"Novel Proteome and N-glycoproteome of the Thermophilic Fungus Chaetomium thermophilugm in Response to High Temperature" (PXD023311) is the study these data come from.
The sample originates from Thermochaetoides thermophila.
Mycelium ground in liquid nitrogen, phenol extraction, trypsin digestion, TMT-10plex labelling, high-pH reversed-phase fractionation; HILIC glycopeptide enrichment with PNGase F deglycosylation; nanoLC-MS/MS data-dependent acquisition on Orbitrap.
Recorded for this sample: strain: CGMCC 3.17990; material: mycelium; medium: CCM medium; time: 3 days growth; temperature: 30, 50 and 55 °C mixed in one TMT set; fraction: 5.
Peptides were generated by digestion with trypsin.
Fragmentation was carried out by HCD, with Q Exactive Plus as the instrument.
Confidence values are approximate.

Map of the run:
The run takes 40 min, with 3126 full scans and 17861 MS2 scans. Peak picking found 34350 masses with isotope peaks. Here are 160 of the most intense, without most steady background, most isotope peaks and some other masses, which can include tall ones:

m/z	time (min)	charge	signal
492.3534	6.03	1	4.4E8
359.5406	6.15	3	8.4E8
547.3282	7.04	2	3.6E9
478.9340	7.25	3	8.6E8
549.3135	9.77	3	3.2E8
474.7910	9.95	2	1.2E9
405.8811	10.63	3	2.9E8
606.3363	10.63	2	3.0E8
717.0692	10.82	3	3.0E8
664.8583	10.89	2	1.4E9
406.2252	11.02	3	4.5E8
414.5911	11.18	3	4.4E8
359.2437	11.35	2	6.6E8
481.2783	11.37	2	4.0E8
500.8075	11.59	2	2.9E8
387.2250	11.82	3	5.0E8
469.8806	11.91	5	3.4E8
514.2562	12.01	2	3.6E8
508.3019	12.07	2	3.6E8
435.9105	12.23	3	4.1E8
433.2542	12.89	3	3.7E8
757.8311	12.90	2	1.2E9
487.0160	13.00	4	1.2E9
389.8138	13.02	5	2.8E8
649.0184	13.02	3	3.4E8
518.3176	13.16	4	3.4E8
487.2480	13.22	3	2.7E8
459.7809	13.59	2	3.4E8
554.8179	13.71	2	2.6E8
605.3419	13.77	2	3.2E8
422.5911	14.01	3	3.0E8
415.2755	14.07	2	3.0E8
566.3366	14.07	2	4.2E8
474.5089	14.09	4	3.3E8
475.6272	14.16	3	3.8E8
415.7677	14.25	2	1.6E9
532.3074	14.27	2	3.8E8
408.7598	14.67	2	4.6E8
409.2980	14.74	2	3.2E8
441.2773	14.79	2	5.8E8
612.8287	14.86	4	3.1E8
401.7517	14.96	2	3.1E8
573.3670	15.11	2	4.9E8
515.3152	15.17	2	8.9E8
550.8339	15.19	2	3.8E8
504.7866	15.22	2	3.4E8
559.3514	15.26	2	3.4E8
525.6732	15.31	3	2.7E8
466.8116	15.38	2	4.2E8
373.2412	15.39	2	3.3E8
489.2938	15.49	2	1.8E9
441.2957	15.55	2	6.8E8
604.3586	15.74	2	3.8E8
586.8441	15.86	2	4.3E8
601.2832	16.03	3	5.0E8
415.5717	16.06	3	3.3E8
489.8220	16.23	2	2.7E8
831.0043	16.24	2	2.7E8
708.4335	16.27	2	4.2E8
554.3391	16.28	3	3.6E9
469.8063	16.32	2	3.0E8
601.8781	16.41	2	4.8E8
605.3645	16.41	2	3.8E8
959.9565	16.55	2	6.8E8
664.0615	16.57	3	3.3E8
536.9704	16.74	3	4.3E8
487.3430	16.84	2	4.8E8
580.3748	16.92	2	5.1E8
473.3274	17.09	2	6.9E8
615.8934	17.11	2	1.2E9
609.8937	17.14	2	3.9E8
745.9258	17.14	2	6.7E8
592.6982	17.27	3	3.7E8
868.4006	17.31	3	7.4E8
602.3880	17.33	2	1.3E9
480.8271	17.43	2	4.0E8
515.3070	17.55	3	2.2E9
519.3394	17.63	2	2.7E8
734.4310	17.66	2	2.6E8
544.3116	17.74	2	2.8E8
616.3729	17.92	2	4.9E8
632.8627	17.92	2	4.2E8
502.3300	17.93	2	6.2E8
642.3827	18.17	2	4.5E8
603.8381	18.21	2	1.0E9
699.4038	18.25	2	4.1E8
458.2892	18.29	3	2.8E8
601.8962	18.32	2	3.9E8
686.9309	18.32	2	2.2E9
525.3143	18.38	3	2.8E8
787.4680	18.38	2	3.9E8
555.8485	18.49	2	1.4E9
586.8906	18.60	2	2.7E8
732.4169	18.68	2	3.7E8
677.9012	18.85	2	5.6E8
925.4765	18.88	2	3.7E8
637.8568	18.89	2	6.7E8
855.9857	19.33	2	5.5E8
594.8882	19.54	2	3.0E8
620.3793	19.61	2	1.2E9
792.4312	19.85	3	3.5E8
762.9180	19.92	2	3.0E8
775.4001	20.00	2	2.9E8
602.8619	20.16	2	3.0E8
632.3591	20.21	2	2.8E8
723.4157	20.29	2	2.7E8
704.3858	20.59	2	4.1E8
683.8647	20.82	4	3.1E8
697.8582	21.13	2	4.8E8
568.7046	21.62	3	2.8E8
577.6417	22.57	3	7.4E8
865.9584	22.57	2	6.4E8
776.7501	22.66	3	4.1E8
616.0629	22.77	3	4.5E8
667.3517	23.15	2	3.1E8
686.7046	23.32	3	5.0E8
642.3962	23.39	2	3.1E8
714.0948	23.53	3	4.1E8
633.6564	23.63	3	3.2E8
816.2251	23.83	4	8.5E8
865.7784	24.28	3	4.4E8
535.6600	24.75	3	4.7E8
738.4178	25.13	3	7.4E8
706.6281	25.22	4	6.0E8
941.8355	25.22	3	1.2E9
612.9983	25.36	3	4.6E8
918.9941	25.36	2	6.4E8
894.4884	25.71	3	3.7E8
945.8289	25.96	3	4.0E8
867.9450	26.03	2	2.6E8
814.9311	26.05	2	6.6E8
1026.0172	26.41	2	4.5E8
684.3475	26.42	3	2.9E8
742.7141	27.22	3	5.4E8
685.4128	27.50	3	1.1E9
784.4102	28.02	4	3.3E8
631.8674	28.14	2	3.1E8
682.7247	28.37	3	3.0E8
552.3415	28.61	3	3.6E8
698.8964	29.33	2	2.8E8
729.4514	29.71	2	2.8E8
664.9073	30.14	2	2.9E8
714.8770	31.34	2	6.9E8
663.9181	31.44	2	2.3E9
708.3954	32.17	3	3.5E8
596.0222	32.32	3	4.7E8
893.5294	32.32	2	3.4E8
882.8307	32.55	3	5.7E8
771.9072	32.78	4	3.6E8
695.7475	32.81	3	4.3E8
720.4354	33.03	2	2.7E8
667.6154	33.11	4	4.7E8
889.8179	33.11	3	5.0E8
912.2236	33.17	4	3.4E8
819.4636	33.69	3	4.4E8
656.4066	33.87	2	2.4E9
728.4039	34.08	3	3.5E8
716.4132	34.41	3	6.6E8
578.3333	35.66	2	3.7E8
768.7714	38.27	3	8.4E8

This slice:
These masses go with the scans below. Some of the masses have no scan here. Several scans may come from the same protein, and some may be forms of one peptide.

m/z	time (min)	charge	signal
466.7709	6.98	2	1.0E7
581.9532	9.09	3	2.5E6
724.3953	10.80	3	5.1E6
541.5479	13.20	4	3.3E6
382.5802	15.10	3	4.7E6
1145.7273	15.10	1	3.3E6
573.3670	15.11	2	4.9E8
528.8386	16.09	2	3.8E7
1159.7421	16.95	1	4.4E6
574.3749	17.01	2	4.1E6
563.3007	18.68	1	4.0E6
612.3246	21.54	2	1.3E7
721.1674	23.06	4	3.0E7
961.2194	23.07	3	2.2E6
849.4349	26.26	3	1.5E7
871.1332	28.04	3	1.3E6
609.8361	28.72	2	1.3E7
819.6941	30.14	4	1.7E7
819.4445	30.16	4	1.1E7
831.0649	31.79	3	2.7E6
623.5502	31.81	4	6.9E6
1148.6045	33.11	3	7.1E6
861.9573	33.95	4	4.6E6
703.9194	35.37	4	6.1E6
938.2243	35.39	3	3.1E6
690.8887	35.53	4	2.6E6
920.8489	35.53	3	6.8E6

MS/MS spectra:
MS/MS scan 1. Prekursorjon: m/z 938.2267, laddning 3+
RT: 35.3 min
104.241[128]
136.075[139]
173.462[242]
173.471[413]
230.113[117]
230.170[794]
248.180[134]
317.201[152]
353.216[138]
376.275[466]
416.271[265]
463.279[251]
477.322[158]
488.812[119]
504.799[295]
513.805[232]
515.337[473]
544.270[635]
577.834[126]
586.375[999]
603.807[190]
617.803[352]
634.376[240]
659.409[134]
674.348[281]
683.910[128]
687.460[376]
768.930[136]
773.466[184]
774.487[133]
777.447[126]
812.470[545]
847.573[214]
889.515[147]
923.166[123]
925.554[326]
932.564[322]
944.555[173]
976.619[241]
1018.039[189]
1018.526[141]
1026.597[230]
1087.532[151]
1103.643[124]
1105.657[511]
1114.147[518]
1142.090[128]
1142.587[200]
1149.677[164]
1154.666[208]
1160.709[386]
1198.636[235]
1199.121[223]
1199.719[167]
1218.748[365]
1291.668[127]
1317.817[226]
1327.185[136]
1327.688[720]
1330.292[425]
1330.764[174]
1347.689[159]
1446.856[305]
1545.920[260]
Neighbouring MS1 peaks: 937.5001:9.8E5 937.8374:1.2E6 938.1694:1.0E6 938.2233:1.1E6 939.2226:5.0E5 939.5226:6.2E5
Interpreted peaks: {"376.28": "y1 +K[TMT6plex]", "847.57": "y3 +NK[TMT6plex]", "976.62": "y4 +E", "488.81": "y4^2+", "1105.66": "y5 +E", "1218.75": "y6 +I", "1317.82": "y7 +V", "659.41": "y7^2+", "1446.86": "y8 +E", "1545.92": "y9 +V", "773.47": "y9^2+", "944.56": "y12^2+ +TQI", "1114.15": "y15^2+ +PEI", "1149.68": "y16^2+ +A", "317.20": "b1 +[TMT6plex]-S", "416.27": "b2 +V", "515.34": "b3 +V", "586.38": "b4 +A", "812.47": "b6 +PE", "925.55": "b7 +I", "1026.60": "b8 +T", "1154.67": "b9 +Q", "230.11": "int(TQ)", "230.17": "intact tag"}
Best match: [TMT6plex]-SVVAPEITQIVEVIEENK[TMT6plex]K[TMT6plex]
Match confidence: 0.99
From: RNA helicase (CTHT_0009560, G0S0C8, Chaetomium thermophilum)

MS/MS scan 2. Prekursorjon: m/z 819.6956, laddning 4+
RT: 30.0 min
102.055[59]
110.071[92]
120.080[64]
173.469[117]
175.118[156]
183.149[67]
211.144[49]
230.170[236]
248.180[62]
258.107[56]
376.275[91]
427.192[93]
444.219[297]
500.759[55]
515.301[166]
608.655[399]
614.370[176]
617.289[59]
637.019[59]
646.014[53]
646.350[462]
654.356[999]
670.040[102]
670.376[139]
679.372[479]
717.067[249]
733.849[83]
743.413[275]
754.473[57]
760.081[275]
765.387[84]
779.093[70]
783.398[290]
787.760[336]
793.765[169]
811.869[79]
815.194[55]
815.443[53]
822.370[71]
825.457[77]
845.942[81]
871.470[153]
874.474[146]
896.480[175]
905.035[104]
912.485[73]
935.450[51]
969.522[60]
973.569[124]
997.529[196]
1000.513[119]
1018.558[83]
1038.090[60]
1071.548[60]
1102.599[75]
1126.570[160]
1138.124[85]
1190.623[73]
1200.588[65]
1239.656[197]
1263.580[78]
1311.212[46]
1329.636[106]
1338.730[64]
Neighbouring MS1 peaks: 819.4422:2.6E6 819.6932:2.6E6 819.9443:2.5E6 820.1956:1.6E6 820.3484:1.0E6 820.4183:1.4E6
Interpreted peaks: {"175.12": "y1 +R", "444.22": "y4 +PGD", "654.36": "y6 +PL", "783.40": "y7 +E", "896.48": "y8 +L", "997.53": "y9 +T", "1126.57": "y10 +E", "1239.66": "y11 +L", "1338.73": "y12 +V", "905.04": "y14^2+ +K[TMT6plex]L", "973.57": "y15^2+ +H", "1038.09": "y16^2+ +E", "1102.60": "y17^2+ +E", "1138.12": "y18^2+ +A", "515.30": "b3 +[TMT6plex]-IGD", "614.37": "b4 +V", "743.41": "b5 +E", "871.47": "b6 +Q", "1000.51": "b7 +E", "1071.55": "b8 +A", "1200.59": "b9 +E", "1329.64": "b10 +E", "733.85": "b11^2+ +H", "912.49": "b12^2+ +K[TMT6plex]", "608.66": "b12^3+", "646.35": "b13^3+ +L", "1018.56": "b14^2+ +V", "679.37": "b14^3+", "717.07": "b15^3+ +L", "760.08": "b16^3+ +E", "793.77": "b17^3+ +T", "1311.21": "b19^2+ +LE", "874.47": "b19^3+", "427.19": "y4-NH3", "765.39": "y7-H2O", "815.19": "p-NH3^4+", "183.15": "int(PL-CO)", "211.14": "int(PL)", "258.11": "int(EQ)", "102.06": "imm. E", "110.07": "imm. H", "230.17": "intact tag", "815.44": "p-NH3^4+ isotope"}
Best match: [TMT6plex]-IGDVEQEAEEHK[TMT6plex]LVLETLEPLPGDR at M+1
Match confidence: 0.99
From: Prefoldin subunit 2 (CTHT_0053930, G0SBK7, Chaetomium thermophilum)

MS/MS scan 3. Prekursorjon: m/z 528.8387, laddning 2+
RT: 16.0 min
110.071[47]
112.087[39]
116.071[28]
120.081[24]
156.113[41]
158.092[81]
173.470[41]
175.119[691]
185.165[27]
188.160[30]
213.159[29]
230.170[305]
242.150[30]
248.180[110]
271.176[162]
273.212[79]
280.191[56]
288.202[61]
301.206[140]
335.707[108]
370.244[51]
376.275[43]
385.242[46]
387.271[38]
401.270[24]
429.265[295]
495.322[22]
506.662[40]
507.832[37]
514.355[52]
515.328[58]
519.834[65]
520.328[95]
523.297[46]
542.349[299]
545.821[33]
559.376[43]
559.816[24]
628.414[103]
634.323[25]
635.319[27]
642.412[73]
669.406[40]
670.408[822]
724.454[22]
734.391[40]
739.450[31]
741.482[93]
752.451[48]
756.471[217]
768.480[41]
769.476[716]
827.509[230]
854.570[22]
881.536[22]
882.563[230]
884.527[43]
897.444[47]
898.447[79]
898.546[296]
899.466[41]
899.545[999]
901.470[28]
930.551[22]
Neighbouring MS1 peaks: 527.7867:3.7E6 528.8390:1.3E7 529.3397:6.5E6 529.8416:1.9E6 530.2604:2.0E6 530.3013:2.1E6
Interpreted peaks: {"175.12": "y1 +R", "288.20": "y2 +I", "387.27": "y3 +V", "515.33": "y4 +Q", "628.41": "y5 +L", "756.47": "y6 +Q", "301.21": "b1 +[TMT6plex]-A", "429.27": "b2 +Q", "542.35": "b3 +L", "670.41": "b4 +Q", "769.48": "b5 +V", "882.56": "b6 +I", "158.09": "y1-NH3", "271.18": "y2-NH3", "370.24": "y3-NH3", "739.45": "y6-NH3", "752.45": "b5-NH3", "273.21": "a1", "401.27": "a2", "514.36": "a3", "642.41": "a4", "741.48": "a5", "854.57": "a6", "519.83": "p-H2O^2+", "520.33": "p-NH3^2+", "185.17": "int(VI-CO)", "213.16": "int(VI)", "242.15": "int(QL)", "112.09": "imm. R-NH3", "230.17": "intact tag"}
Best match: [TMT6plex]-AQLQVIR
Match confidence: 0.99
From: Ribosomal protein (CTHT_0034790, G0S6G0, Chaetomium thermophilum)

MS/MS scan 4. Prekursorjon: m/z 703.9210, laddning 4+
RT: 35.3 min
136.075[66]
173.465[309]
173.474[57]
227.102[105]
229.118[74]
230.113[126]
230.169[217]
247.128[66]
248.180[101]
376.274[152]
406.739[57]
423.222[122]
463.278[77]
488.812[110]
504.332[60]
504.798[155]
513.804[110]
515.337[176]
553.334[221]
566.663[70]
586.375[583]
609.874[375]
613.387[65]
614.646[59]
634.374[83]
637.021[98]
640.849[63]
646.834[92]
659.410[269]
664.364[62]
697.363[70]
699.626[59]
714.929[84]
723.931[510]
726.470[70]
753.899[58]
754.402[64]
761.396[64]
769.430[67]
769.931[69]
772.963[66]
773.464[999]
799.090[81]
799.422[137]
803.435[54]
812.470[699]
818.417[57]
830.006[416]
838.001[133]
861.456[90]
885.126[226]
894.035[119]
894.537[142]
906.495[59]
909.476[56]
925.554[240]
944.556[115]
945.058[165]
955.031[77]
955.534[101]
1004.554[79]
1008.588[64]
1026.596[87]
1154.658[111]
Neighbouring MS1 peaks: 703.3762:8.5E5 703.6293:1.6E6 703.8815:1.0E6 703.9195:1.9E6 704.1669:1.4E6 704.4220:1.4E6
Same neutral mass as scan 1, at another charge and at about the same time. Shared peaks include scan 1's b7, b8, b9, y1, y4^2+, y7^2+, y9^2+ and y12^2+.
Interpreted peaks: {"376.27": "y1 +K[TMT6plex]", "488.81": "y4^2+ +ENK[TMT6plex]", "553.33": "y5^2+ +E", "609.87": "y6^2+ +I", "659.41": "y7^2+ +V", "723.93": "y8^2+ +E", "773.46": "y9^2+ +V", "830.01": "y10^2+ +I", "894.04": "y11^2+ +Q", "944.56": "y12^2+ +T", "515.34": "b3 +[TMT6plex]-SVV", "586.38": "b4 +A", "812.47": "b6 +PE", "925.55": "b7 +I", "1026.60": "b8 +T", "1154.66": "b9 +Q", "714.93": "y8-H2O^2+", "1008.59": "b8-H2O", "227.10": "int(PE)", "229.12": "int(VE)", "230.11": "int(TQ)", "230.17": "intact tag", "894.54": "y11^2+ isotope", "945.06": "y12^2+ isotope"}
Best match: [TMT6plex]-SVVAPEITQIVEVIEENK[TMT6plex]K[TMT6plex]
Match confidence: 0.99
From: RNA helicase (CTHT_0009560, G0S0C8, Chaetomium thermophilum)

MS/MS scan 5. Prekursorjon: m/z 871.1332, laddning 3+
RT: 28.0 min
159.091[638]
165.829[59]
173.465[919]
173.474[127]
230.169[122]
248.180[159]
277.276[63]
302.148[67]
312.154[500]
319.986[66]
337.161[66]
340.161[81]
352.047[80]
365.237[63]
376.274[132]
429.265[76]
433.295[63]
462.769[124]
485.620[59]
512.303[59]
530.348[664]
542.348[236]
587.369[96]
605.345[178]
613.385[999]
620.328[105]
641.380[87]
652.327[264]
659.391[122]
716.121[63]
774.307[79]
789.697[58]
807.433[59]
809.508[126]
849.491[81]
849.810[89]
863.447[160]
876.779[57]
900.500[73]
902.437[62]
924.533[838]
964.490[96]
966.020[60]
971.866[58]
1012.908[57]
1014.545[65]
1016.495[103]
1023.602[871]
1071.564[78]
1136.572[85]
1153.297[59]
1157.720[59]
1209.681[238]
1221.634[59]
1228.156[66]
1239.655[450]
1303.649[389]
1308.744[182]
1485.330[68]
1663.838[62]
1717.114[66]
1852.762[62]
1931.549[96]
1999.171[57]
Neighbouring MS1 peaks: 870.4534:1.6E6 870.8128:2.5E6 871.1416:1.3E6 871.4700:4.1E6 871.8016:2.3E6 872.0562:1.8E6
Interpreted peaks: {"376.27": "y1 +K[TMT6plex]", "433.30": "y2 +G", "530.35": "y3 +P", "659.39": "y4 +E", "863.45": "y6 +GM[Oxidation]", "964.49": "y7 +T", "1303.65": "y11", "652.33": "y11^2+", "429.27": "b3 +[TMT6plex]-AGA", "542.35": "b4 +I", "613.39": "b5 +A", "809.51": "b7 +PV", "924.53": "b8 +D", "1023.60": "b9 +V", "1209.68": "b10 +W", "1308.74": "b11 +V", "641.38": "y4-H2O", "900.50": "y7-CH4SO", "1014.55": "y8-CH4SO", "1071.56": "y9-CH4SO", "1239.66": "y11-CH4SO", "620.33": "y11-CH4SO^2+", "312.15": "int(PVD)", "340.16": "int(PAGN)", "159.09": "imm. W", "230.17": "intact tag"}
Best match: [TMT6plex]-AGAIAPVDVWVPAGNTGM[Oxidation]EPGK[TMT6plex]
Match confidence: 0.99
From: 60S acidic ribosomal protein P0 (CTHT_0067070, G0SGP3, Chaetomium thermophilum)

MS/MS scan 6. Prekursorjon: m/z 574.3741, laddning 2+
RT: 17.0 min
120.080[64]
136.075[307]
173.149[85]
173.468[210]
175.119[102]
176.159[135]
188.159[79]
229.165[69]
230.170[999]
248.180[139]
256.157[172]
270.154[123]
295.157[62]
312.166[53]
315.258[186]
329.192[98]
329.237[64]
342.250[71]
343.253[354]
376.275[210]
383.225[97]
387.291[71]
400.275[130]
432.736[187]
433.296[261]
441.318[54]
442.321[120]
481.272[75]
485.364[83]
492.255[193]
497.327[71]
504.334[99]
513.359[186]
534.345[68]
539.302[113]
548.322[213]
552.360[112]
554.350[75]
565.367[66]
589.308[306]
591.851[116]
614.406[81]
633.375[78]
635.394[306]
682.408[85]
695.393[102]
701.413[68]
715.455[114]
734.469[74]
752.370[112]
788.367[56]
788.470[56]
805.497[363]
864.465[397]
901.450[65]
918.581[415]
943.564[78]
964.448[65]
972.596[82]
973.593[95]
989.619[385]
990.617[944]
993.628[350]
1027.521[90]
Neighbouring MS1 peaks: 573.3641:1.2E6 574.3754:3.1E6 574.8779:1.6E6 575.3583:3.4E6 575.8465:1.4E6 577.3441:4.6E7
Interpreted peaks: {"376.28": "y1 +K[TMT6plex]", "534.35": "y3 +SA", "635.39": "y4 +T", "805.50": "y6 +VA", "343.25": "b1 +[TMT6plex]-I", "442.32": "b2 +V", "513.36": "b3 +A", "614.41": "b4 +T", "788.47": "y6-NH3", "315.26": "a1", "485.36": "a3", "565.37": "p-H2O^2+", "230.17": "intact tag"}
Best match: [TMT6plex]-IVATSAK[TMT6plex]
Match confidence: 0.95
From: Ribose-5-phosphate isomerase (CTHT_0031680, G0S4N8, Chaetomium thermophilum)

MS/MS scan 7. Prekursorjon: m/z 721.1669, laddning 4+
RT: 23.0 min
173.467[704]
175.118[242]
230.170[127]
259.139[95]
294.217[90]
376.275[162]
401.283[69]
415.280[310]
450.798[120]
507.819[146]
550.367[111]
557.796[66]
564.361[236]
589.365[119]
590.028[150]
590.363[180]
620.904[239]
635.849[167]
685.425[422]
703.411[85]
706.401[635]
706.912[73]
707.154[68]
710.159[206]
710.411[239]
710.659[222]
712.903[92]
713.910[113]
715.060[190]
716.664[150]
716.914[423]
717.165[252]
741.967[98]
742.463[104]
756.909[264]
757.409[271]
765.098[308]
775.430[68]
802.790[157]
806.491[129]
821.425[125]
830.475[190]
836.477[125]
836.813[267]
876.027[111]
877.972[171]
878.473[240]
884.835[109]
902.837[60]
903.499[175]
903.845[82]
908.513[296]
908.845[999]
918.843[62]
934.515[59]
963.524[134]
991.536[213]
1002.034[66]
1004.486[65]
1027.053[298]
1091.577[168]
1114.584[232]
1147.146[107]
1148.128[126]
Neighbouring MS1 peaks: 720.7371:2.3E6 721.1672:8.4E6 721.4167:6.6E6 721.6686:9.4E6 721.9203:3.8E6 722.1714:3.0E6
Interpreted peaks: {"175.12": "y1 +R", "589.37": "y5", "775.43": "y7 +GE", "1114.58": "y10 +PNQ", "557.80": "y10^2+", "635.85": "y11^2+ +R", "756.91": "y13^2+ +LE", "821.43": "y14^2+ +E", "877.97": "y15^2+ +I", "934.52": "y16^2+ +L", "991.54": "y18^2+ +GG", "1027.05": "y19^2+ +A", "1091.58": "y20^2+ +E", "294.22": "b1^2+ +[TMT6plex]-K[TMT6plex]", "415.28": "b3^2+ +LE", "450.80": "b4^2+ +A", "507.82": "b6^2+ +GG", "564.36": "b7^2+ +L", "620.90": "b8^2+ +I", "685.43": "b9^2+ +E", "741.97": "b10^2+ +L", "806.49": "b11^2+ +E", "590.03": "b12^3+ +R", "1147.15": "b17^2+", "765.10": "b17^3+", "802.79": "b18^3+ +L", "836.48": "b19^3+ +T", "259.14": "y2-NH3", "876.03": "b12-NH3^2+", "716.66": "p-H2O^4+", "716.91": "p-NH3^4+", "230.17": "intact tag", "590.36": "b12^3+ isotope", "717.17": "p-NH3^4+ isotope", "742.46": "b10^2+ isotope", "757.41": "y13^2+ isotope", "836.81": "b19^3+ isotope", "878.47": "y15^2+ isotope"}
Best match: [TMT6plex]-K[TMT6plex]LEAGGLIELERPNQGELTVTR
Match confidence: 0.99
From: Putative cytoplasm protein (CTHT_0061410, G0SFB0, Chaetomium thermophilum)

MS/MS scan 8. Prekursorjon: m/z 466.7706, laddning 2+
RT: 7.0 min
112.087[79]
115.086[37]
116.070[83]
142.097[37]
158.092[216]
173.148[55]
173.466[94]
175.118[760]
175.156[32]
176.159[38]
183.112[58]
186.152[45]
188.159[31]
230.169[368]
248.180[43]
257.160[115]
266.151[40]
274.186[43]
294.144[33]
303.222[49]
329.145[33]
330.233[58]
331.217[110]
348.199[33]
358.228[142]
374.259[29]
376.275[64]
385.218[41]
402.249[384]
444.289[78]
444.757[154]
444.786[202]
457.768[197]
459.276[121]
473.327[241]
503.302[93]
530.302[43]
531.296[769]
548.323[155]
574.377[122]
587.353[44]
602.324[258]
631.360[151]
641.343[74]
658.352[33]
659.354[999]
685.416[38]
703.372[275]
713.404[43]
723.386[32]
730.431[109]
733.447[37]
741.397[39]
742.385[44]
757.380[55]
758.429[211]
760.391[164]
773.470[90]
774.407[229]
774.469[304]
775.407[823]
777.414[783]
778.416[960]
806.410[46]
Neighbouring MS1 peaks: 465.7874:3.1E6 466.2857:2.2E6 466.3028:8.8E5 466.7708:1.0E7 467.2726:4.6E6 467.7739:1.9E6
Interpreted peaks: -
Best match: no confident match

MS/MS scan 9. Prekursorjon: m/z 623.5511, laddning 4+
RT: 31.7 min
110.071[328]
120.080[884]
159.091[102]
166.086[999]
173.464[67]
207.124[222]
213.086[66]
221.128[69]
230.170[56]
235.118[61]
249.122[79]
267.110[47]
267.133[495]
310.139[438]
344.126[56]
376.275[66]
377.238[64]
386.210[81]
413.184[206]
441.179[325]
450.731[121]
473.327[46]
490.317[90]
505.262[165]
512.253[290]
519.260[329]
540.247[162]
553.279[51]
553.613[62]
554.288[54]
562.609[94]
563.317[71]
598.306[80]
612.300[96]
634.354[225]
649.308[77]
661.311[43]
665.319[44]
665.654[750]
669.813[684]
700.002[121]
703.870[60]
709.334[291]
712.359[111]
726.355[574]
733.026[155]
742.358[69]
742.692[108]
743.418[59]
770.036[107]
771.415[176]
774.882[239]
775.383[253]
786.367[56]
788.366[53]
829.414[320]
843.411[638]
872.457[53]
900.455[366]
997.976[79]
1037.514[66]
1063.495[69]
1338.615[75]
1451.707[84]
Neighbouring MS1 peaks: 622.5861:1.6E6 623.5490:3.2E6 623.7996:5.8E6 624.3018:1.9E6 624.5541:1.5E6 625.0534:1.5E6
Interpreted peaks: {"166.09": "y1 +F", "267.13": "y2 +T", "377.24": "b1 +[TMT6plex]-F", "563.32": "b2 +W", "634.35": "b3 +A", "771.42": "b4 +H", "386.21": "b4^2+", "900.46": "b5 +E", "450.73": "b5^2+", "1037.51": "b6 +H", "519.26": "b6^2+", "612.30": "b7^2+ +W", "1338.62": "b8 +D", "669.81": "b8^2+", "1451.71": "b9 +L", "726.36": "b9^2+", "774.88": "b10^2+ +P", "843.41": "b11^2+ +H", "562.61": "b11^3+", "997.98": "b14^2+ +PPD", "665.65": "b14^3+", "1063.50": "b15^2+ +M", "742.36": "b16^3+ +V", "249.12": "y2-H2O", "788.37": "y7-H2O", "743.42": "a4", "872.46": "a5", "207.12": "int(PH-CO)", "213.09": "int(PD)", "235.12": "int(PH)", "267.11": "int(HE)", "310.14": "int(PPD)", "344.13": "int(PDM)", "441.18": "int(PPDM)", "512.25": "int(WDLP)", "540.25": "int(PPDMV)", "110.07": "imm. H", "120.08": "imm. F", "159.09": "imm. W", "230.17": "intact tag", "742.69": "b16^3+ isotope", "775.38": "b10^2+ isotope"}
Best match: [TMT6plex]-FWAHEHWDLPHPPDMVTF
Match confidence: 0.99
From: 4-aminobutyrate aminotransferase (CTHT_0025770, G0S677, Chaetomium thermophilum)

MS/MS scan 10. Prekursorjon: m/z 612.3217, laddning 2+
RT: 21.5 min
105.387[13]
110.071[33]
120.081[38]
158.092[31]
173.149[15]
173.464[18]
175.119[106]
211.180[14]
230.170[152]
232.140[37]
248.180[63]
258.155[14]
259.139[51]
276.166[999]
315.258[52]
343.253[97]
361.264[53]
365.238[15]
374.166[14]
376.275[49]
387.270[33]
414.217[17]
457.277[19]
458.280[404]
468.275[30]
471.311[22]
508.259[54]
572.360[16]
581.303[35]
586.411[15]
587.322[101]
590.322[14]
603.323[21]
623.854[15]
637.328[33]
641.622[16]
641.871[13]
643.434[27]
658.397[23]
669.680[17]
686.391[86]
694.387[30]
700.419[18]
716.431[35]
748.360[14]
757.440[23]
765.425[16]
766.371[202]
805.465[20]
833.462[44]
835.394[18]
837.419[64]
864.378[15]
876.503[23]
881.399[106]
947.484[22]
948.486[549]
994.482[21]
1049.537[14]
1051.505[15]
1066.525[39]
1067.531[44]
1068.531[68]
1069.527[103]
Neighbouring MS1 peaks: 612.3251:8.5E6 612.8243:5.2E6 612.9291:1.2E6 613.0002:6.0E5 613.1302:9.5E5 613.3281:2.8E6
Interpreted peaks: {"175.12": "y1 +R", "276.17": "y2 +T", "637.33": "y5 +VFD", "766.37": "y6 +E", "881.40": "y7 +N[Deamidated]", "343.25": "b1 +[TMT6plex]-L", "458.28": "b2 +N[Deamidated]", "587.32": "b3 +E", "686.39": "b4 +V", "833.46": "b5 +F", "948.49": "b6 +D", "1049.54": "b7 +T", "158.09": "y1-NH3", "258.16": "y2-H2O", "259.14": "y2-NH3", "374.17": "y3-NH3", "748.36": "y6-H2O", "864.38": "y7-NH3", "315.26": "a1", "658.40": "a4", "805.47": "a5", "603.32": "p-H2O^2+", "120.08": "imm. F", "230.17": "intact tag"}
Best match: [TMT6plex]-LN[Deamidated]EVFDTR
Match confidence: 0.90
From: 4-aminobutyrate aminotransferase (CTHT_0025770, G0S677, Chaetomium thermophilum)

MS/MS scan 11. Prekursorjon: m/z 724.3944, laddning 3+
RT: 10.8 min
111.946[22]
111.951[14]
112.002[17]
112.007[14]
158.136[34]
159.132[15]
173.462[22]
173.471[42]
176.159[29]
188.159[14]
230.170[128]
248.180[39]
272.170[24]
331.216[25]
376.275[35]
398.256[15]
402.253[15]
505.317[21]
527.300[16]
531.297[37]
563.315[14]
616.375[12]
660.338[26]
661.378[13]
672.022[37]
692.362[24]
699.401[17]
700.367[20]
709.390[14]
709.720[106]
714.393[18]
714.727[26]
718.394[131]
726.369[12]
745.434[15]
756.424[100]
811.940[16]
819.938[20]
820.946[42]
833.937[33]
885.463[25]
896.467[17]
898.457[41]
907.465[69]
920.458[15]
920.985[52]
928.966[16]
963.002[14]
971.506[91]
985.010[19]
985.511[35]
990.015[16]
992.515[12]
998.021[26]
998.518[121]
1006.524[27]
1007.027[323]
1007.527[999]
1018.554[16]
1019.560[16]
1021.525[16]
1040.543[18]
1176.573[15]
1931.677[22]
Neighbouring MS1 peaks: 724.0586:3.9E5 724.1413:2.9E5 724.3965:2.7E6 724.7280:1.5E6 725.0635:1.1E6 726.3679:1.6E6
Interpreted peaks: -
Best match: unassigned

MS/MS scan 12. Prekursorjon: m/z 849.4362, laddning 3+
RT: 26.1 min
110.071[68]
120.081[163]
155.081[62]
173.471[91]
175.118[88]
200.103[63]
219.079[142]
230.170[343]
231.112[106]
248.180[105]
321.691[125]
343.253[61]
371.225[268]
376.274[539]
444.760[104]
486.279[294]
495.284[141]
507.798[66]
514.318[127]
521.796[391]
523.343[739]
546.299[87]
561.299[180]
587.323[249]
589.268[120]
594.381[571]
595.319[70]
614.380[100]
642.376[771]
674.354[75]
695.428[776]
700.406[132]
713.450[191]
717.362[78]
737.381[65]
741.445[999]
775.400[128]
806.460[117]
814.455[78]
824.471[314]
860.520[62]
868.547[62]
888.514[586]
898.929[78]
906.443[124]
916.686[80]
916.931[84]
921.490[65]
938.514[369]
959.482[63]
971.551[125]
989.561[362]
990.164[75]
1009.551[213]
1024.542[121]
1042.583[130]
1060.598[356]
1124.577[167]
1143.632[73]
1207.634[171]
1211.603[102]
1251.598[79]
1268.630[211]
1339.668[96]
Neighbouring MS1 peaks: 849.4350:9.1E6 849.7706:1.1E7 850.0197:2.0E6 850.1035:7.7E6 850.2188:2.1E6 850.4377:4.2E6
Interpreted peaks: {"376.27": "y1 +K[TMT6plex]", "523.34": "y2 +F", "594.38": "y3 +A", "695.43": "y4 +T", "824.47": "y5 +E", "938.51": "y6 +N", "1009.55": "y7 +A", "1124.58": "y8 +D", "1211.60": "y9 +S", "1268.63": "y10 +G", "1339.67": "y11 +A", "514.32": "b3 +[TMT6plex]-GLN", "642.38": "b4 +Q", "741.45": "b5 +V", "888.51": "b6 +F", "989.56": "b7 +T", "1060.60": "b8 +A", "1207.63": "b9 +M[Oxidation]", "806.46": "y5-H2O", "921.49": "y6-NH3", "1251.60": "y10-NH3", "971.55": "b7-H2O", "1042.58": "b8-H2O", "1143.63": "b9-CH4SO", "614.38": "a4", "713.45": "a5", "860.52": "a6", "219.08": "int(AM[Oxidation])", "120.08": "imm. F", "230.17": "intact tag"}
Best match: [TMT6plex]-GLNQVFTAM[Oxidation]AGSDANETAFK[TMT6plex]
Match confidence: 0.98
From: 4-aminobutyrate aminotransferase (CTHT_0025770, G0S677, Chaetomium thermophilum)

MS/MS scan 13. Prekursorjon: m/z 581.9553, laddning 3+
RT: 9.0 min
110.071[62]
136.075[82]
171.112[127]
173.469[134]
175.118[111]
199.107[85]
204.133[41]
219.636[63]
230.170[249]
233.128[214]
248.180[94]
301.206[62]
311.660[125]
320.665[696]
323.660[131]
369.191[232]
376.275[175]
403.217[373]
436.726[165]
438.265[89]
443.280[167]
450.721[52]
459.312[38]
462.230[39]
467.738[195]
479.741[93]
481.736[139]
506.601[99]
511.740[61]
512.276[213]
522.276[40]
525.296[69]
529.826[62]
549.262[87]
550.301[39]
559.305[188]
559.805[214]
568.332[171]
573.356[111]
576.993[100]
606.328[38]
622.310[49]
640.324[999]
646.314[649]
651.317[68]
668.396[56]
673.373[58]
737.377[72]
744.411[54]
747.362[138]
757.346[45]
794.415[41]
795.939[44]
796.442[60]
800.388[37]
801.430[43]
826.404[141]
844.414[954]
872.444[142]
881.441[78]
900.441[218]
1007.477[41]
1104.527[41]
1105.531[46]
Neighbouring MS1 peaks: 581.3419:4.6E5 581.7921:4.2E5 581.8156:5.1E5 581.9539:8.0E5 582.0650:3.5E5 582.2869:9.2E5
Interpreted peaks: {"175.12": "y1 +R", "462.23": "y4 +SAE", "549.26": "y5 +S", "646.31": "y6 +P", "323.66": "y6^2+", "747.36": "y7 +T", "844.41": "y8 +P", "1007.48": "y9 +Y", "1104.53": "y10 +P", "301.21": "b1 +[TMT6plex]-A", "438.27": "b2 +H", "219.64": "b2^2+", "525.30": "b3 +S", "640.32": "b4 +D", "320.67": "b4^2+", "737.38": "b5 +P", "369.19": "b5^2+", "900.44": "b6 +Y", "450.72": "b6^2+", "826.40": "y8-H2O", "622.31": "b4-H2O", "311.66": "b4-H2O^2+", "872.44": "a6", "171.11": "int(PT-CO)", "199.11": "int(PT)", "110.07": "imm. H", "136.08": "imm. Y", "230.17": "intact tag", "1105.53": "y10 isotope"}
Best match: [TMT6plex]-AHSDPYPTPSSAER
Match confidence: 0.99
From: Uncharacterized protein (CTHT_0022450, G0S439, Chaetomium thermophilum)

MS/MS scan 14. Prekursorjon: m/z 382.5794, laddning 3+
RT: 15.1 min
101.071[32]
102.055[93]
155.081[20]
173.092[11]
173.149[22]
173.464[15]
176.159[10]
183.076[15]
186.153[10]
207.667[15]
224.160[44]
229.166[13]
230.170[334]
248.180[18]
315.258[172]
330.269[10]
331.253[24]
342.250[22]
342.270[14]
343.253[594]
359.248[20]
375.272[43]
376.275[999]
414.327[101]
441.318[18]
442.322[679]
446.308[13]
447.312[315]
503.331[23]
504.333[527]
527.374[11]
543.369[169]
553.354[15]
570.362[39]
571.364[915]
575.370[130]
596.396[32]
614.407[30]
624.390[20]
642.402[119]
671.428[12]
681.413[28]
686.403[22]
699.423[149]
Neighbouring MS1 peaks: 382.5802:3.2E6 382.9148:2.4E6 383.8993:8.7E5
Interpreted peaks: {"376.28": "y1 +K[TMT6plex]", "447.31": "y2 +A", "224.16": "y2^2+", "504.33": "y3 +G", "575.37": "y4 +A", "343.25": "b1 +[TMT6plex]-L", "442.32": "b2 +V", "571.36": "b3 +E", "642.40": "b4 +A", "699.42": "b5 +G", "359.25": "y1-NH3", "686.40": "y5-H2O", "553.35": "b3-H2O", "624.39": "b4-H2O", "681.41": "b5-H2O", "315.26": "a1", "414.33": "a2", "543.37": "a3", "614.41": "a4", "671.43": "a5", "102.06": "imm. E", "230.17": "intact tag"}
Best match: [TMT6plex]-LVEAGAK[TMT6plex]
Match confidence: 0.99
From: 60S acidic ribosomal protein P0 (CTHT_0067070, G0SGP3, Chaetomium thermophilum)

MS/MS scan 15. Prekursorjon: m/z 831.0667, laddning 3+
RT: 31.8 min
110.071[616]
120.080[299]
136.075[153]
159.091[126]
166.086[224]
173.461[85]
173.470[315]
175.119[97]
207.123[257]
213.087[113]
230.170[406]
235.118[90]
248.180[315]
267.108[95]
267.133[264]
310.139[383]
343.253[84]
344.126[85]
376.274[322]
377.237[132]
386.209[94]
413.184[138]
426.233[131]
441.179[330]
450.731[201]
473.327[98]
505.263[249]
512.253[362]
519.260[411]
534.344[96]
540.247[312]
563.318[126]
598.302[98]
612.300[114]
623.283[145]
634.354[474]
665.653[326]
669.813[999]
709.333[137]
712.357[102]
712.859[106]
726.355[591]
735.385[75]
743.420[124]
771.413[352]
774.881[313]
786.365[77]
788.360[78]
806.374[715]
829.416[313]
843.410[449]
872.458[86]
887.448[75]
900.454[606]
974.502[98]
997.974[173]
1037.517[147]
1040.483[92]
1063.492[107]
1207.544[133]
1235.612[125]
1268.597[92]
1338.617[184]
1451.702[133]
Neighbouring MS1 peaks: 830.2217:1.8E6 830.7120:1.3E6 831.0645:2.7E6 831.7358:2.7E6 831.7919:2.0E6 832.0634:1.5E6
Same neutral mass as scan 9, in a different charge state and at about the same time. The peaks in common include scan 9's b9, b9^2+, b10^2+, b11^2+, b14^2+, b15^2+, y1 and y2.
Interpreted peaks: {"166.09": "y1 +F", "267.13": "y2 +T", "806.37": "y7", "1040.48": "y9 +PH", "1268.60": "y11 +DL", "377.24": "b1 +[TMT6plex]-F", "563.32": "b2 +W", "634.35": "b3 +A", "771.41": "b4 +H", "386.21": "b4^2+", "900.45": "b5 +E", "450.73": "b5^2+", "1037.52": "b6 +H", "519.26": "b6^2+", "612.30": "b7^2+ +W", "1338.62": "b8 +D", "669.81": "b8^2+", "1451.70": "b9 +L", "726.36": "b9^2+", "774.88": "b10^2+ +P", "843.41": "b11^2+ +H", "997.97": "b14^2+ +PPD", "1063.49": "b15^2+ +M", "788.36": "y7-H2O", "743.42": "a4", "872.46": "a5", "207.12": "int(PH-CO)", "213.09": "int(PD)", "235.12": "int(PH)", "267.11": "int(HE)", "310.14": "int(PPD)", "344.13": "int(PDM)", "441.18": "int(PPDM)", "512.25": "int(WDLP)", "540.25": "int(PPDMV)", "110.07": "imm. H", "120.08": "imm. F", "159.09": "imm. W", "230.17": "intact tag"}
Best match: [TMT6plex]-FWAHEHWDLPHPPDMVTF
Match confidence: 0.99
From: 4-aminobutyrate aminotransferase (CTHT_0025770, G0S677, Chaetomium thermophilum)

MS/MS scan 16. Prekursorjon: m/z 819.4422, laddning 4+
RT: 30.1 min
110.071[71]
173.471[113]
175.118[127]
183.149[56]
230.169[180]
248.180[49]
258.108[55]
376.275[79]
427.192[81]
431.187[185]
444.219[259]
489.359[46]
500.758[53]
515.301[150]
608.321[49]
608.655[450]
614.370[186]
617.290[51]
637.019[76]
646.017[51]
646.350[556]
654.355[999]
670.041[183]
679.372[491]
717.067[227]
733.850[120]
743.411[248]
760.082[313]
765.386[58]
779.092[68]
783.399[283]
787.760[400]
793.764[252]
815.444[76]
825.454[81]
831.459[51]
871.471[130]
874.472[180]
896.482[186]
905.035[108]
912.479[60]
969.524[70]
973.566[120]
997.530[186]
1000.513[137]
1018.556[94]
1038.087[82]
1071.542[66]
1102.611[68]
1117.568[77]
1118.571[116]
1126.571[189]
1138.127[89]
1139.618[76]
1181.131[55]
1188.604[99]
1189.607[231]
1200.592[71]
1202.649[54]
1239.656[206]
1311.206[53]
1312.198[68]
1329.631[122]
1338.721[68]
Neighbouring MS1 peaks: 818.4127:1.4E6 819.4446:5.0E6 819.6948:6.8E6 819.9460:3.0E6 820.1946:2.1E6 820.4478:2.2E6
Interpreted peaks: {"175.12": "y1 +R", "444.22": "y4 +PGD", "654.36": "y6 +PL", "783.40": "y7 +E", "896.48": "y8 +L", "997.53": "y9 +T", "1126.57": "y10 +E", "1239.66": "y11 +L", "1338.72": "y12 +V", "905.04": "y14^2+ +K[TMT6plex]L", "973.57": "y15^2+ +H", "1038.09": "y16^2+ +E", "1102.61": "y17^2+ +E", "1138.13": "y18^2+ +A", "1202.65": "y19^2+ +E", "515.30": "b3 +[TMT6plex]-IGD", "614.37": "b4 +V", "743.41": "b5 +E", "871.47": "b6 +Q", "1000.51": "b7 +E", "1071.54": "b8 +A", "1200.59": "b9 +E", "1329.63": "b10 +E", "733.85": "b11^2+ +H", "912.48": "b12^2+ +K[TMT6plex]", "608.66": "b12^3+", "646.35": "b13^3+ +L", "1018.56": "b14^2+ +V", "679.37": "b14^3+", "717.07": "b15^3+ +L", "1139.62": "b16^2+ +E", "760.08": "b16^3+", "793.76": "b17^3+ +T", "831.46": "b18^3+ +L", "1311.21": "b19^2+ +E", "874.47": "b19^3+", "427.19": "y4-NH3", "765.39": "y7-H2O", "1181.13": "b17-H2O^2+", "258.11": "int(EQ)", "110.07": "imm. H", "230.17": "intact tag"}
Best match: [TMT6plex]-IGDVEQEAEEHK[TMT6plex]LVLETLEPLPGDR
Match confidence: 0.99
From: Prefoldin subunit 2 (CTHT_0053930, G0SBK7, Chaetomium thermophilum)

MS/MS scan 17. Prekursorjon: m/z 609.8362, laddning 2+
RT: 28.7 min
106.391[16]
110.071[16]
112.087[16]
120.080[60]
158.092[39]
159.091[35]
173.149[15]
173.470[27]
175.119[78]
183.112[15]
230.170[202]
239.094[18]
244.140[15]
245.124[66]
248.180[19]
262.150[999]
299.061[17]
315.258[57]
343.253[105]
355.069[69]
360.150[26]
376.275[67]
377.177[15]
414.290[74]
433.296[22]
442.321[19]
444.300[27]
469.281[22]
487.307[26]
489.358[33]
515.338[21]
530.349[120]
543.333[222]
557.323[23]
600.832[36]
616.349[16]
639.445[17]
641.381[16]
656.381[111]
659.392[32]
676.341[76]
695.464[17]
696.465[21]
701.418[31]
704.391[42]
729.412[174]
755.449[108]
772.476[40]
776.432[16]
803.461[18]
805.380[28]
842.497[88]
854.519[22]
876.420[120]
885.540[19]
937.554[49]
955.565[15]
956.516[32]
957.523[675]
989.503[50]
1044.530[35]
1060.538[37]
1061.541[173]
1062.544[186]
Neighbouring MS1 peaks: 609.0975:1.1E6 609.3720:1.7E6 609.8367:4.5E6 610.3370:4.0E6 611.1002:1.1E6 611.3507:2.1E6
Interpreted peaks: {"175.12": "y1 +R", "262.15": "y2 +S", "377.18": "y3 +D", "676.34": "y5 +WL", "805.38": "y6 +E", "876.42": "y7 +A", "343.25": "b1 +[TMT6plex]-L", "414.29": "b2 +A", "543.33": "b3 +E", "729.41": "b4 +W", "842.50": "b5 +L", "957.52": "b6 +D", "158.09": "y1-NH3", "244.14": "y2-H2O", "245.12": "y2-NH3", "360.15": "y3-NH3", "315.26": "a1", "515.34": "a3", "701.42": "a4", "600.83": "p-H2O^2+", "112.09": "imm. R-NH3", "159.09": "imm. W", "230.17": "intact tag"}
Best match: [TMT6plex]-LAEWLDSR
Match confidence: 0.99
From: Importin N-terminal domain-containing protein (CTHT_0036850, G0S7M4, Chaetomium thermophilum)

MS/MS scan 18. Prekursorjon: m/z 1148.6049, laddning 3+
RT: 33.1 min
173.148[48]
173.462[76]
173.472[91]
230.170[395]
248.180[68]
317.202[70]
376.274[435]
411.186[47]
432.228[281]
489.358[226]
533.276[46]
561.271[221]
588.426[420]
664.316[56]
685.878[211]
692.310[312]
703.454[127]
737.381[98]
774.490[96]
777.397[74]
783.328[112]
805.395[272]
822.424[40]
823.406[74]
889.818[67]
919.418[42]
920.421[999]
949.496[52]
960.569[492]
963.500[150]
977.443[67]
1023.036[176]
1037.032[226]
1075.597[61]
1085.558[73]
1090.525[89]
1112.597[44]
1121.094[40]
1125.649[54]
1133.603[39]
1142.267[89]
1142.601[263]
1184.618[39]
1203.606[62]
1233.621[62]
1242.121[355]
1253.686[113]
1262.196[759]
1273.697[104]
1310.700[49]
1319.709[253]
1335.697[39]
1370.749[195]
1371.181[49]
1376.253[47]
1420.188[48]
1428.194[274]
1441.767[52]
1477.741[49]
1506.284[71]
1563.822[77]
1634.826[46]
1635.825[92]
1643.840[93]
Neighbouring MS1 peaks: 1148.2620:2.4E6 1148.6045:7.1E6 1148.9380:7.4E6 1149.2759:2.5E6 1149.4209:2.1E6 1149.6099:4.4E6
Interpreted peaks: {"376.27": "y1 +K[TMT6plex]", "489.36": "y2 +L", "588.43": "y3 +V", "703.45": "y4 +D", "774.49": "y5 +A", "960.57": "y6 +W", "1075.60": "y7 +D", "1273.70": "y9 +PT", "1370.75": "y10 +P", "685.88": "y10^2+", "1262.20": "y21^2+", "1319.71": "y22^2+ +N[Deamidated]", "1376.25": "y23^2+ +I", "1441.77": "y24^2+ +M", "1506.28": "y25^2+ +E", "317.20": "b1 +[TMT6plex]-S", "432.23": "b2 +D", "561.27": "b3 +E", "692.31": "b4 +M", "805.40": "b5 +I", "920.42": "b6 +N[Deamidated]", "977.44": "b7 +G", "1090.53": "b8 +I", "1203.61": "b9 +I", "737.38": "b11^2+ +NR", "963.50": "b16^2+", "1037.03": "b17^2+ +F", "1085.56": "b18^2+ +P", "1184.62": "b20^2+ +PT", "1242.12": "b21^2+ +D", "1428.19": "b24^2+ +WAD", "1253.69": "y21-NH3^2+", "1310.70": "y22-H2O^2+", "777.40": "b12-NH3^2+", "533.28": "a3", "664.32": "a4", "1142.27": "p-H2O^3+", "1142.60": "p-NH3^3+", "411.19": "int(PPTD)", "230.17": "intact tag"}
Best match: [TMT6plex]-SDEMIN[Deamidated]GIINRPALGNFPPTDWADVLK[TMT6plex] at M+1
Match confidence: 0.90
From: 4-aminobutyrate aminotransferase (CTHT_0025770, G0S677, Chaetomium thermophilum)

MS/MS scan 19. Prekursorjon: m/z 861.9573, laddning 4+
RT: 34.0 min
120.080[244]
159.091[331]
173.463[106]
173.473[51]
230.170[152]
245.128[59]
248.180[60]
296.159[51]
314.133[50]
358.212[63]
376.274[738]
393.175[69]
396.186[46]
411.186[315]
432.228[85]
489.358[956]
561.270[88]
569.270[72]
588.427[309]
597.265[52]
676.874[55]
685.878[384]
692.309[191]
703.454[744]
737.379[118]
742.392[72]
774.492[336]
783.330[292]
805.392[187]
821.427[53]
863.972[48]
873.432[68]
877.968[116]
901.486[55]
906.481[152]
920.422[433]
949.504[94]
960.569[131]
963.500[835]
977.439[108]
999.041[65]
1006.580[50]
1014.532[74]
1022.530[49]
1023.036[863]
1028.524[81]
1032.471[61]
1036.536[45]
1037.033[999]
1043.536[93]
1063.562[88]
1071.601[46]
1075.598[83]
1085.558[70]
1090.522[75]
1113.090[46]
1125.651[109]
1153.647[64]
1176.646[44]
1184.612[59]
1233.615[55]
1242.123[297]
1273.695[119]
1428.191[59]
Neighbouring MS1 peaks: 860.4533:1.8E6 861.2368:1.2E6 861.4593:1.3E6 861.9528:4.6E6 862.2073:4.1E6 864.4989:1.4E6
Interpreted peaks: {"376.27": "y1 +K[TMT6plex]", "489.36": "y2 +L", "588.43": "y3 +V", "703.45": "y4 +D", "774.49": "y5 +A", "960.57": "y6 +W", "1075.60": "y7 +D", "1176.65": "y8 +T", "1273.70": "y9 +P", "685.88": "y10^2+ +P", "901.49": "y14^2+", "432.23": "b2 +[TMT6plex]-SD", "561.27": "b3 +E", "692.31": "b4 +M", "805.39": "b5 +I", "920.42": "b6 +N[Deamidated]", "977.44": "b7 +G", "1090.52": "b8 +I", "737.38": "b11^2+ +INR", "821.43": "b13^2+ +PA", "877.97": "b14^2+ +L", "906.48": "b15^2+ +G", "963.50": "b16^2+ +N", "1037.03": "b17^2+ +F", "1085.56": "b18^2+ +P", "1184.61": "b20^2+ +PT", "1242.12": "b21^2+ +D", "1428.19": "b24^2+ +WAD", "676.87": "y10-H2O^2+", "1028.52": "b17-NH3^2+", "1233.62": "b21-NH3^2+", "245.13": "int(FP)", "296.16": "int(PPT)", "314.13": "int(PTD)", "411.19": "int(PPTD)", "597.27": "int(PPTDW)", "120.08": "imm. F", "159.09": "imm. W", "230.17": "intact tag"}
Best match: [TMT6plex]-SDEMIN[Deamidated]GIINRPALGNFPPTDWADVLK[TMT6plex] at M+2
Match confidence: 0.90
From: 4-aminobutyrate aminotransferase (CTHT_0025770, G0S677, Chaetomium thermophilum)

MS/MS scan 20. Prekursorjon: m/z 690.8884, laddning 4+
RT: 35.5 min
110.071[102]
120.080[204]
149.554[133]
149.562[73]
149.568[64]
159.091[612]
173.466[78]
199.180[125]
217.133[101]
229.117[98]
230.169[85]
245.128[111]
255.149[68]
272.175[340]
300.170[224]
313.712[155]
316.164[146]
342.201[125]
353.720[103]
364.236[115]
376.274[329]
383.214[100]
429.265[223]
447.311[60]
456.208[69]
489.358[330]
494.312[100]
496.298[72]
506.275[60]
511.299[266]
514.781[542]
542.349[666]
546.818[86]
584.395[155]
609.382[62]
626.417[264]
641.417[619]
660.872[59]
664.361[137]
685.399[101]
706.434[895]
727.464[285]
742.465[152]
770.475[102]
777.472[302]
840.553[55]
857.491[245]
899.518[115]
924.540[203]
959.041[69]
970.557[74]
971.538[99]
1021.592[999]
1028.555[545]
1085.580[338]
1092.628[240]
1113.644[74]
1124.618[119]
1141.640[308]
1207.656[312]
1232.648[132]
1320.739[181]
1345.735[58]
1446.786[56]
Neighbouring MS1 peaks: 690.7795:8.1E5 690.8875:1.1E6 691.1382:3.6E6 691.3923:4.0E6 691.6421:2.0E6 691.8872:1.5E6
Interpreted peaks: {"383.21": "y3 +HAR", "496.30": "y4 +L", "609.38": "y5 +L", "706.43": "y6 +P", "353.72": "y6^2+", "777.47": "y7 +A", "924.54": "y8 +F", "1021.59": "y9 +P", "511.30": "y9^2+", "1092.63": "y10 +A", "546.82": "y10^2+", "1207.66": "y11 +D", "1320.74": "y12 +I", "660.87": "y12^2+", "429.27": "b3 +[TMT6plex]-AGA", "542.35": "b4 +L", "641.42": "b5 +V", "742.47": "b6 +T", "857.49": "b7 +D", "971.54": "b8 +N", "1028.56": "b9 +G", "1141.64": "b10 +L", "1124.62": "b10-NH3", "1113.64": "a10", "217.13": "int(PF-CO)", "229.12": "int(ID)", "245.13": "int(PF)", "272.18": "int(LW-CO)", "300.17": "int(LW)", "316.16": "int(APF)", "342.20": "int(IID)", "364.24": "int(LLH)", "110.07": "imm. H", "120.08": "imm. F", "159.09": "imm. W", "230.17": "intact tag"}
Best match: [TMT6plex]-AGALVTDNGLWIIDAPFAPLLHAR
Match confidence: 0.99
From: Ribose-5-phosphate isomerase (CTHT_0031680, G0S4N8, Chaetomium thermophilum)

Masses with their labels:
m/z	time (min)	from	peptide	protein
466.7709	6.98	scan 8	unknown	-
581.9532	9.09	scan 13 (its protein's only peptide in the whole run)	[TMT6plex]-AHSDPYPTPSSAER	Uncharacterized protein (G0S439) (rests on one peptide)
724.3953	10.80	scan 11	unknown	-
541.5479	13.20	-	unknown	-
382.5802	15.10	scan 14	[TMT6plex]-LVEAGAK[TMT6plex]	60S acidic ribosomal protein P0 (G0SGP3)
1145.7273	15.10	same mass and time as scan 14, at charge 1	[TMT6plex]-LVEAGAK[TMT6plex]	60S acidic ribosomal protein P0 (G0SGP3)
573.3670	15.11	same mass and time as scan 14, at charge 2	[TMT6plex]-LVEAGAK[TMT6plex]	60S acidic ribosomal protein P0 (G0SGP3)
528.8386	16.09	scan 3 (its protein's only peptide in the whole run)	[TMT6plex]-AQLQVIR	Ribosomal protein (G0S6G0) (rests on one peptide)
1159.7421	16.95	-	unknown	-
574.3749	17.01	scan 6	[TMT6plex]-IVATSAK[TMT6plex]	Ribose-5-phosphate isomerase (G0S4N8)
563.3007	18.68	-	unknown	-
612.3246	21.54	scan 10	[TMT6plex]-LN[Deamidated]EVFDTR	4-aminobutyrate aminotransferase (G0S677)
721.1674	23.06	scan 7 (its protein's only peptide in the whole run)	[TMT6plex]-K[TMT6plex]LEAGGLIELERPNQGELTVTR	Putative cytoplasm protein (G0SFB0) (rests on one peptide)
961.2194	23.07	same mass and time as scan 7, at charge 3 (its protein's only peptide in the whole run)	[TMT6plex]-K[TMT6plex]LEAGGLIELERPNQGELTVTR	Putative cytoplasm protein (G0SFB0) (rests on one peptide)
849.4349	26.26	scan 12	[TMT6plex]-GLNQVFTAM[Oxidation]AGSDANETAFK[TMT6plex]	4-aminobutyrate aminotransferase (G0S677)
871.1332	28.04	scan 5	[TMT6plex]-AGAIAPVDVWVPAGNTGM[Oxidation]EPGK[TMT6plex]	60S acidic ribosomal protein P0 (G0SGP3)
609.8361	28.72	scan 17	[TMT6plex]-LAEWLDSR	Importin N-terminal domain-containing protein (G0S7M4)
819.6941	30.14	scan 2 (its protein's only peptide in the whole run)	[TMT6plex]-IGDVEQEAEEHK[TMT6plex]LVLETLEPLPGDR at M+1	Prefoldin subunit 2 (G0SBK7) (rests on one peptide)
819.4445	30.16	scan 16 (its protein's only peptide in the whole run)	[TMT6plex]-IGDVEQEAEEHK[TMT6plex]LVLETLEPLPGDR	Prefoldin subunit 2 (G0SBK7) (rests on one peptide)
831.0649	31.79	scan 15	[TMT6plex]-FWAHEHWDLPHPPDMVTF	4-aminobutyrate aminotransferase (G0S677)
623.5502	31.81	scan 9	[TMT6plex]-FWAHEHWDLPHPPDMVTF	4-aminobutyrate aminotransferase (G0S677)
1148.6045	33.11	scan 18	[TMT6plex]-SDEMIN[Deamidated]GIINRPALGNFPPTDWADVLK[TMT6plex] at M+1	4-aminobutyrate aminotransferase (G0S677)
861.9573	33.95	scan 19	[TMT6plex]-SDEMIN[Deamidated]GIINRPALGNFPPTDWADVLK[TMT6plex] at M+2	4-aminobutyrate aminotransferase (G0S677)
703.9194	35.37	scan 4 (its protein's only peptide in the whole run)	[TMT6plex]-SVVAPEITQIVEVIEENK[TMT6plex]K[TMT6plex]	RNA helicase (G0S0C8) (rests on one peptide)
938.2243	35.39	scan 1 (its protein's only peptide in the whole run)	[TMT6plex]-SVVAPEITQIVEVIEENK[TMT6plex]K[TMT6plex]	RNA helicase (G0S0C8) (rests on one peptide)
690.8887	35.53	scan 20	[TMT6plex]-AGALVTDNGLWIIDAPFAPLLHAR	Ribose-5-phosphate isomerase (G0S4N8)
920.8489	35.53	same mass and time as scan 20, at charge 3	[TMT6plex]-AGALVTDNGLWIIDAPFAPLLHAR	Ribose-5-phosphate isomerase (G0S4N8)

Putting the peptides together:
- Scans 5 and 14: 2 peptides of 60S acidic ribosomal protein P0 (CTHT_0067070, G0SGP3, Chaetomium thermophilum). These scans cover residues 111-132 and 158-164 of its 312 residues.
- Scans 6 and 20: 2 peptides of Ribose-5-phosphate isomerase (CTHT_0031680, G0S4N8, Chaetomium thermophilum). These scans cover residues 129-135 and 192-215 of its 283 residues.
- Scans 9, 10, 12, 15, 18 and 19: 4 peptides of 4-aminobutyrate aminotransferase (CTHT_0025770, G0S677, Chaetomium thermophilum). These scans cover residues 70-77, 126-152, 162-181 and 345-362 of its 506 residues.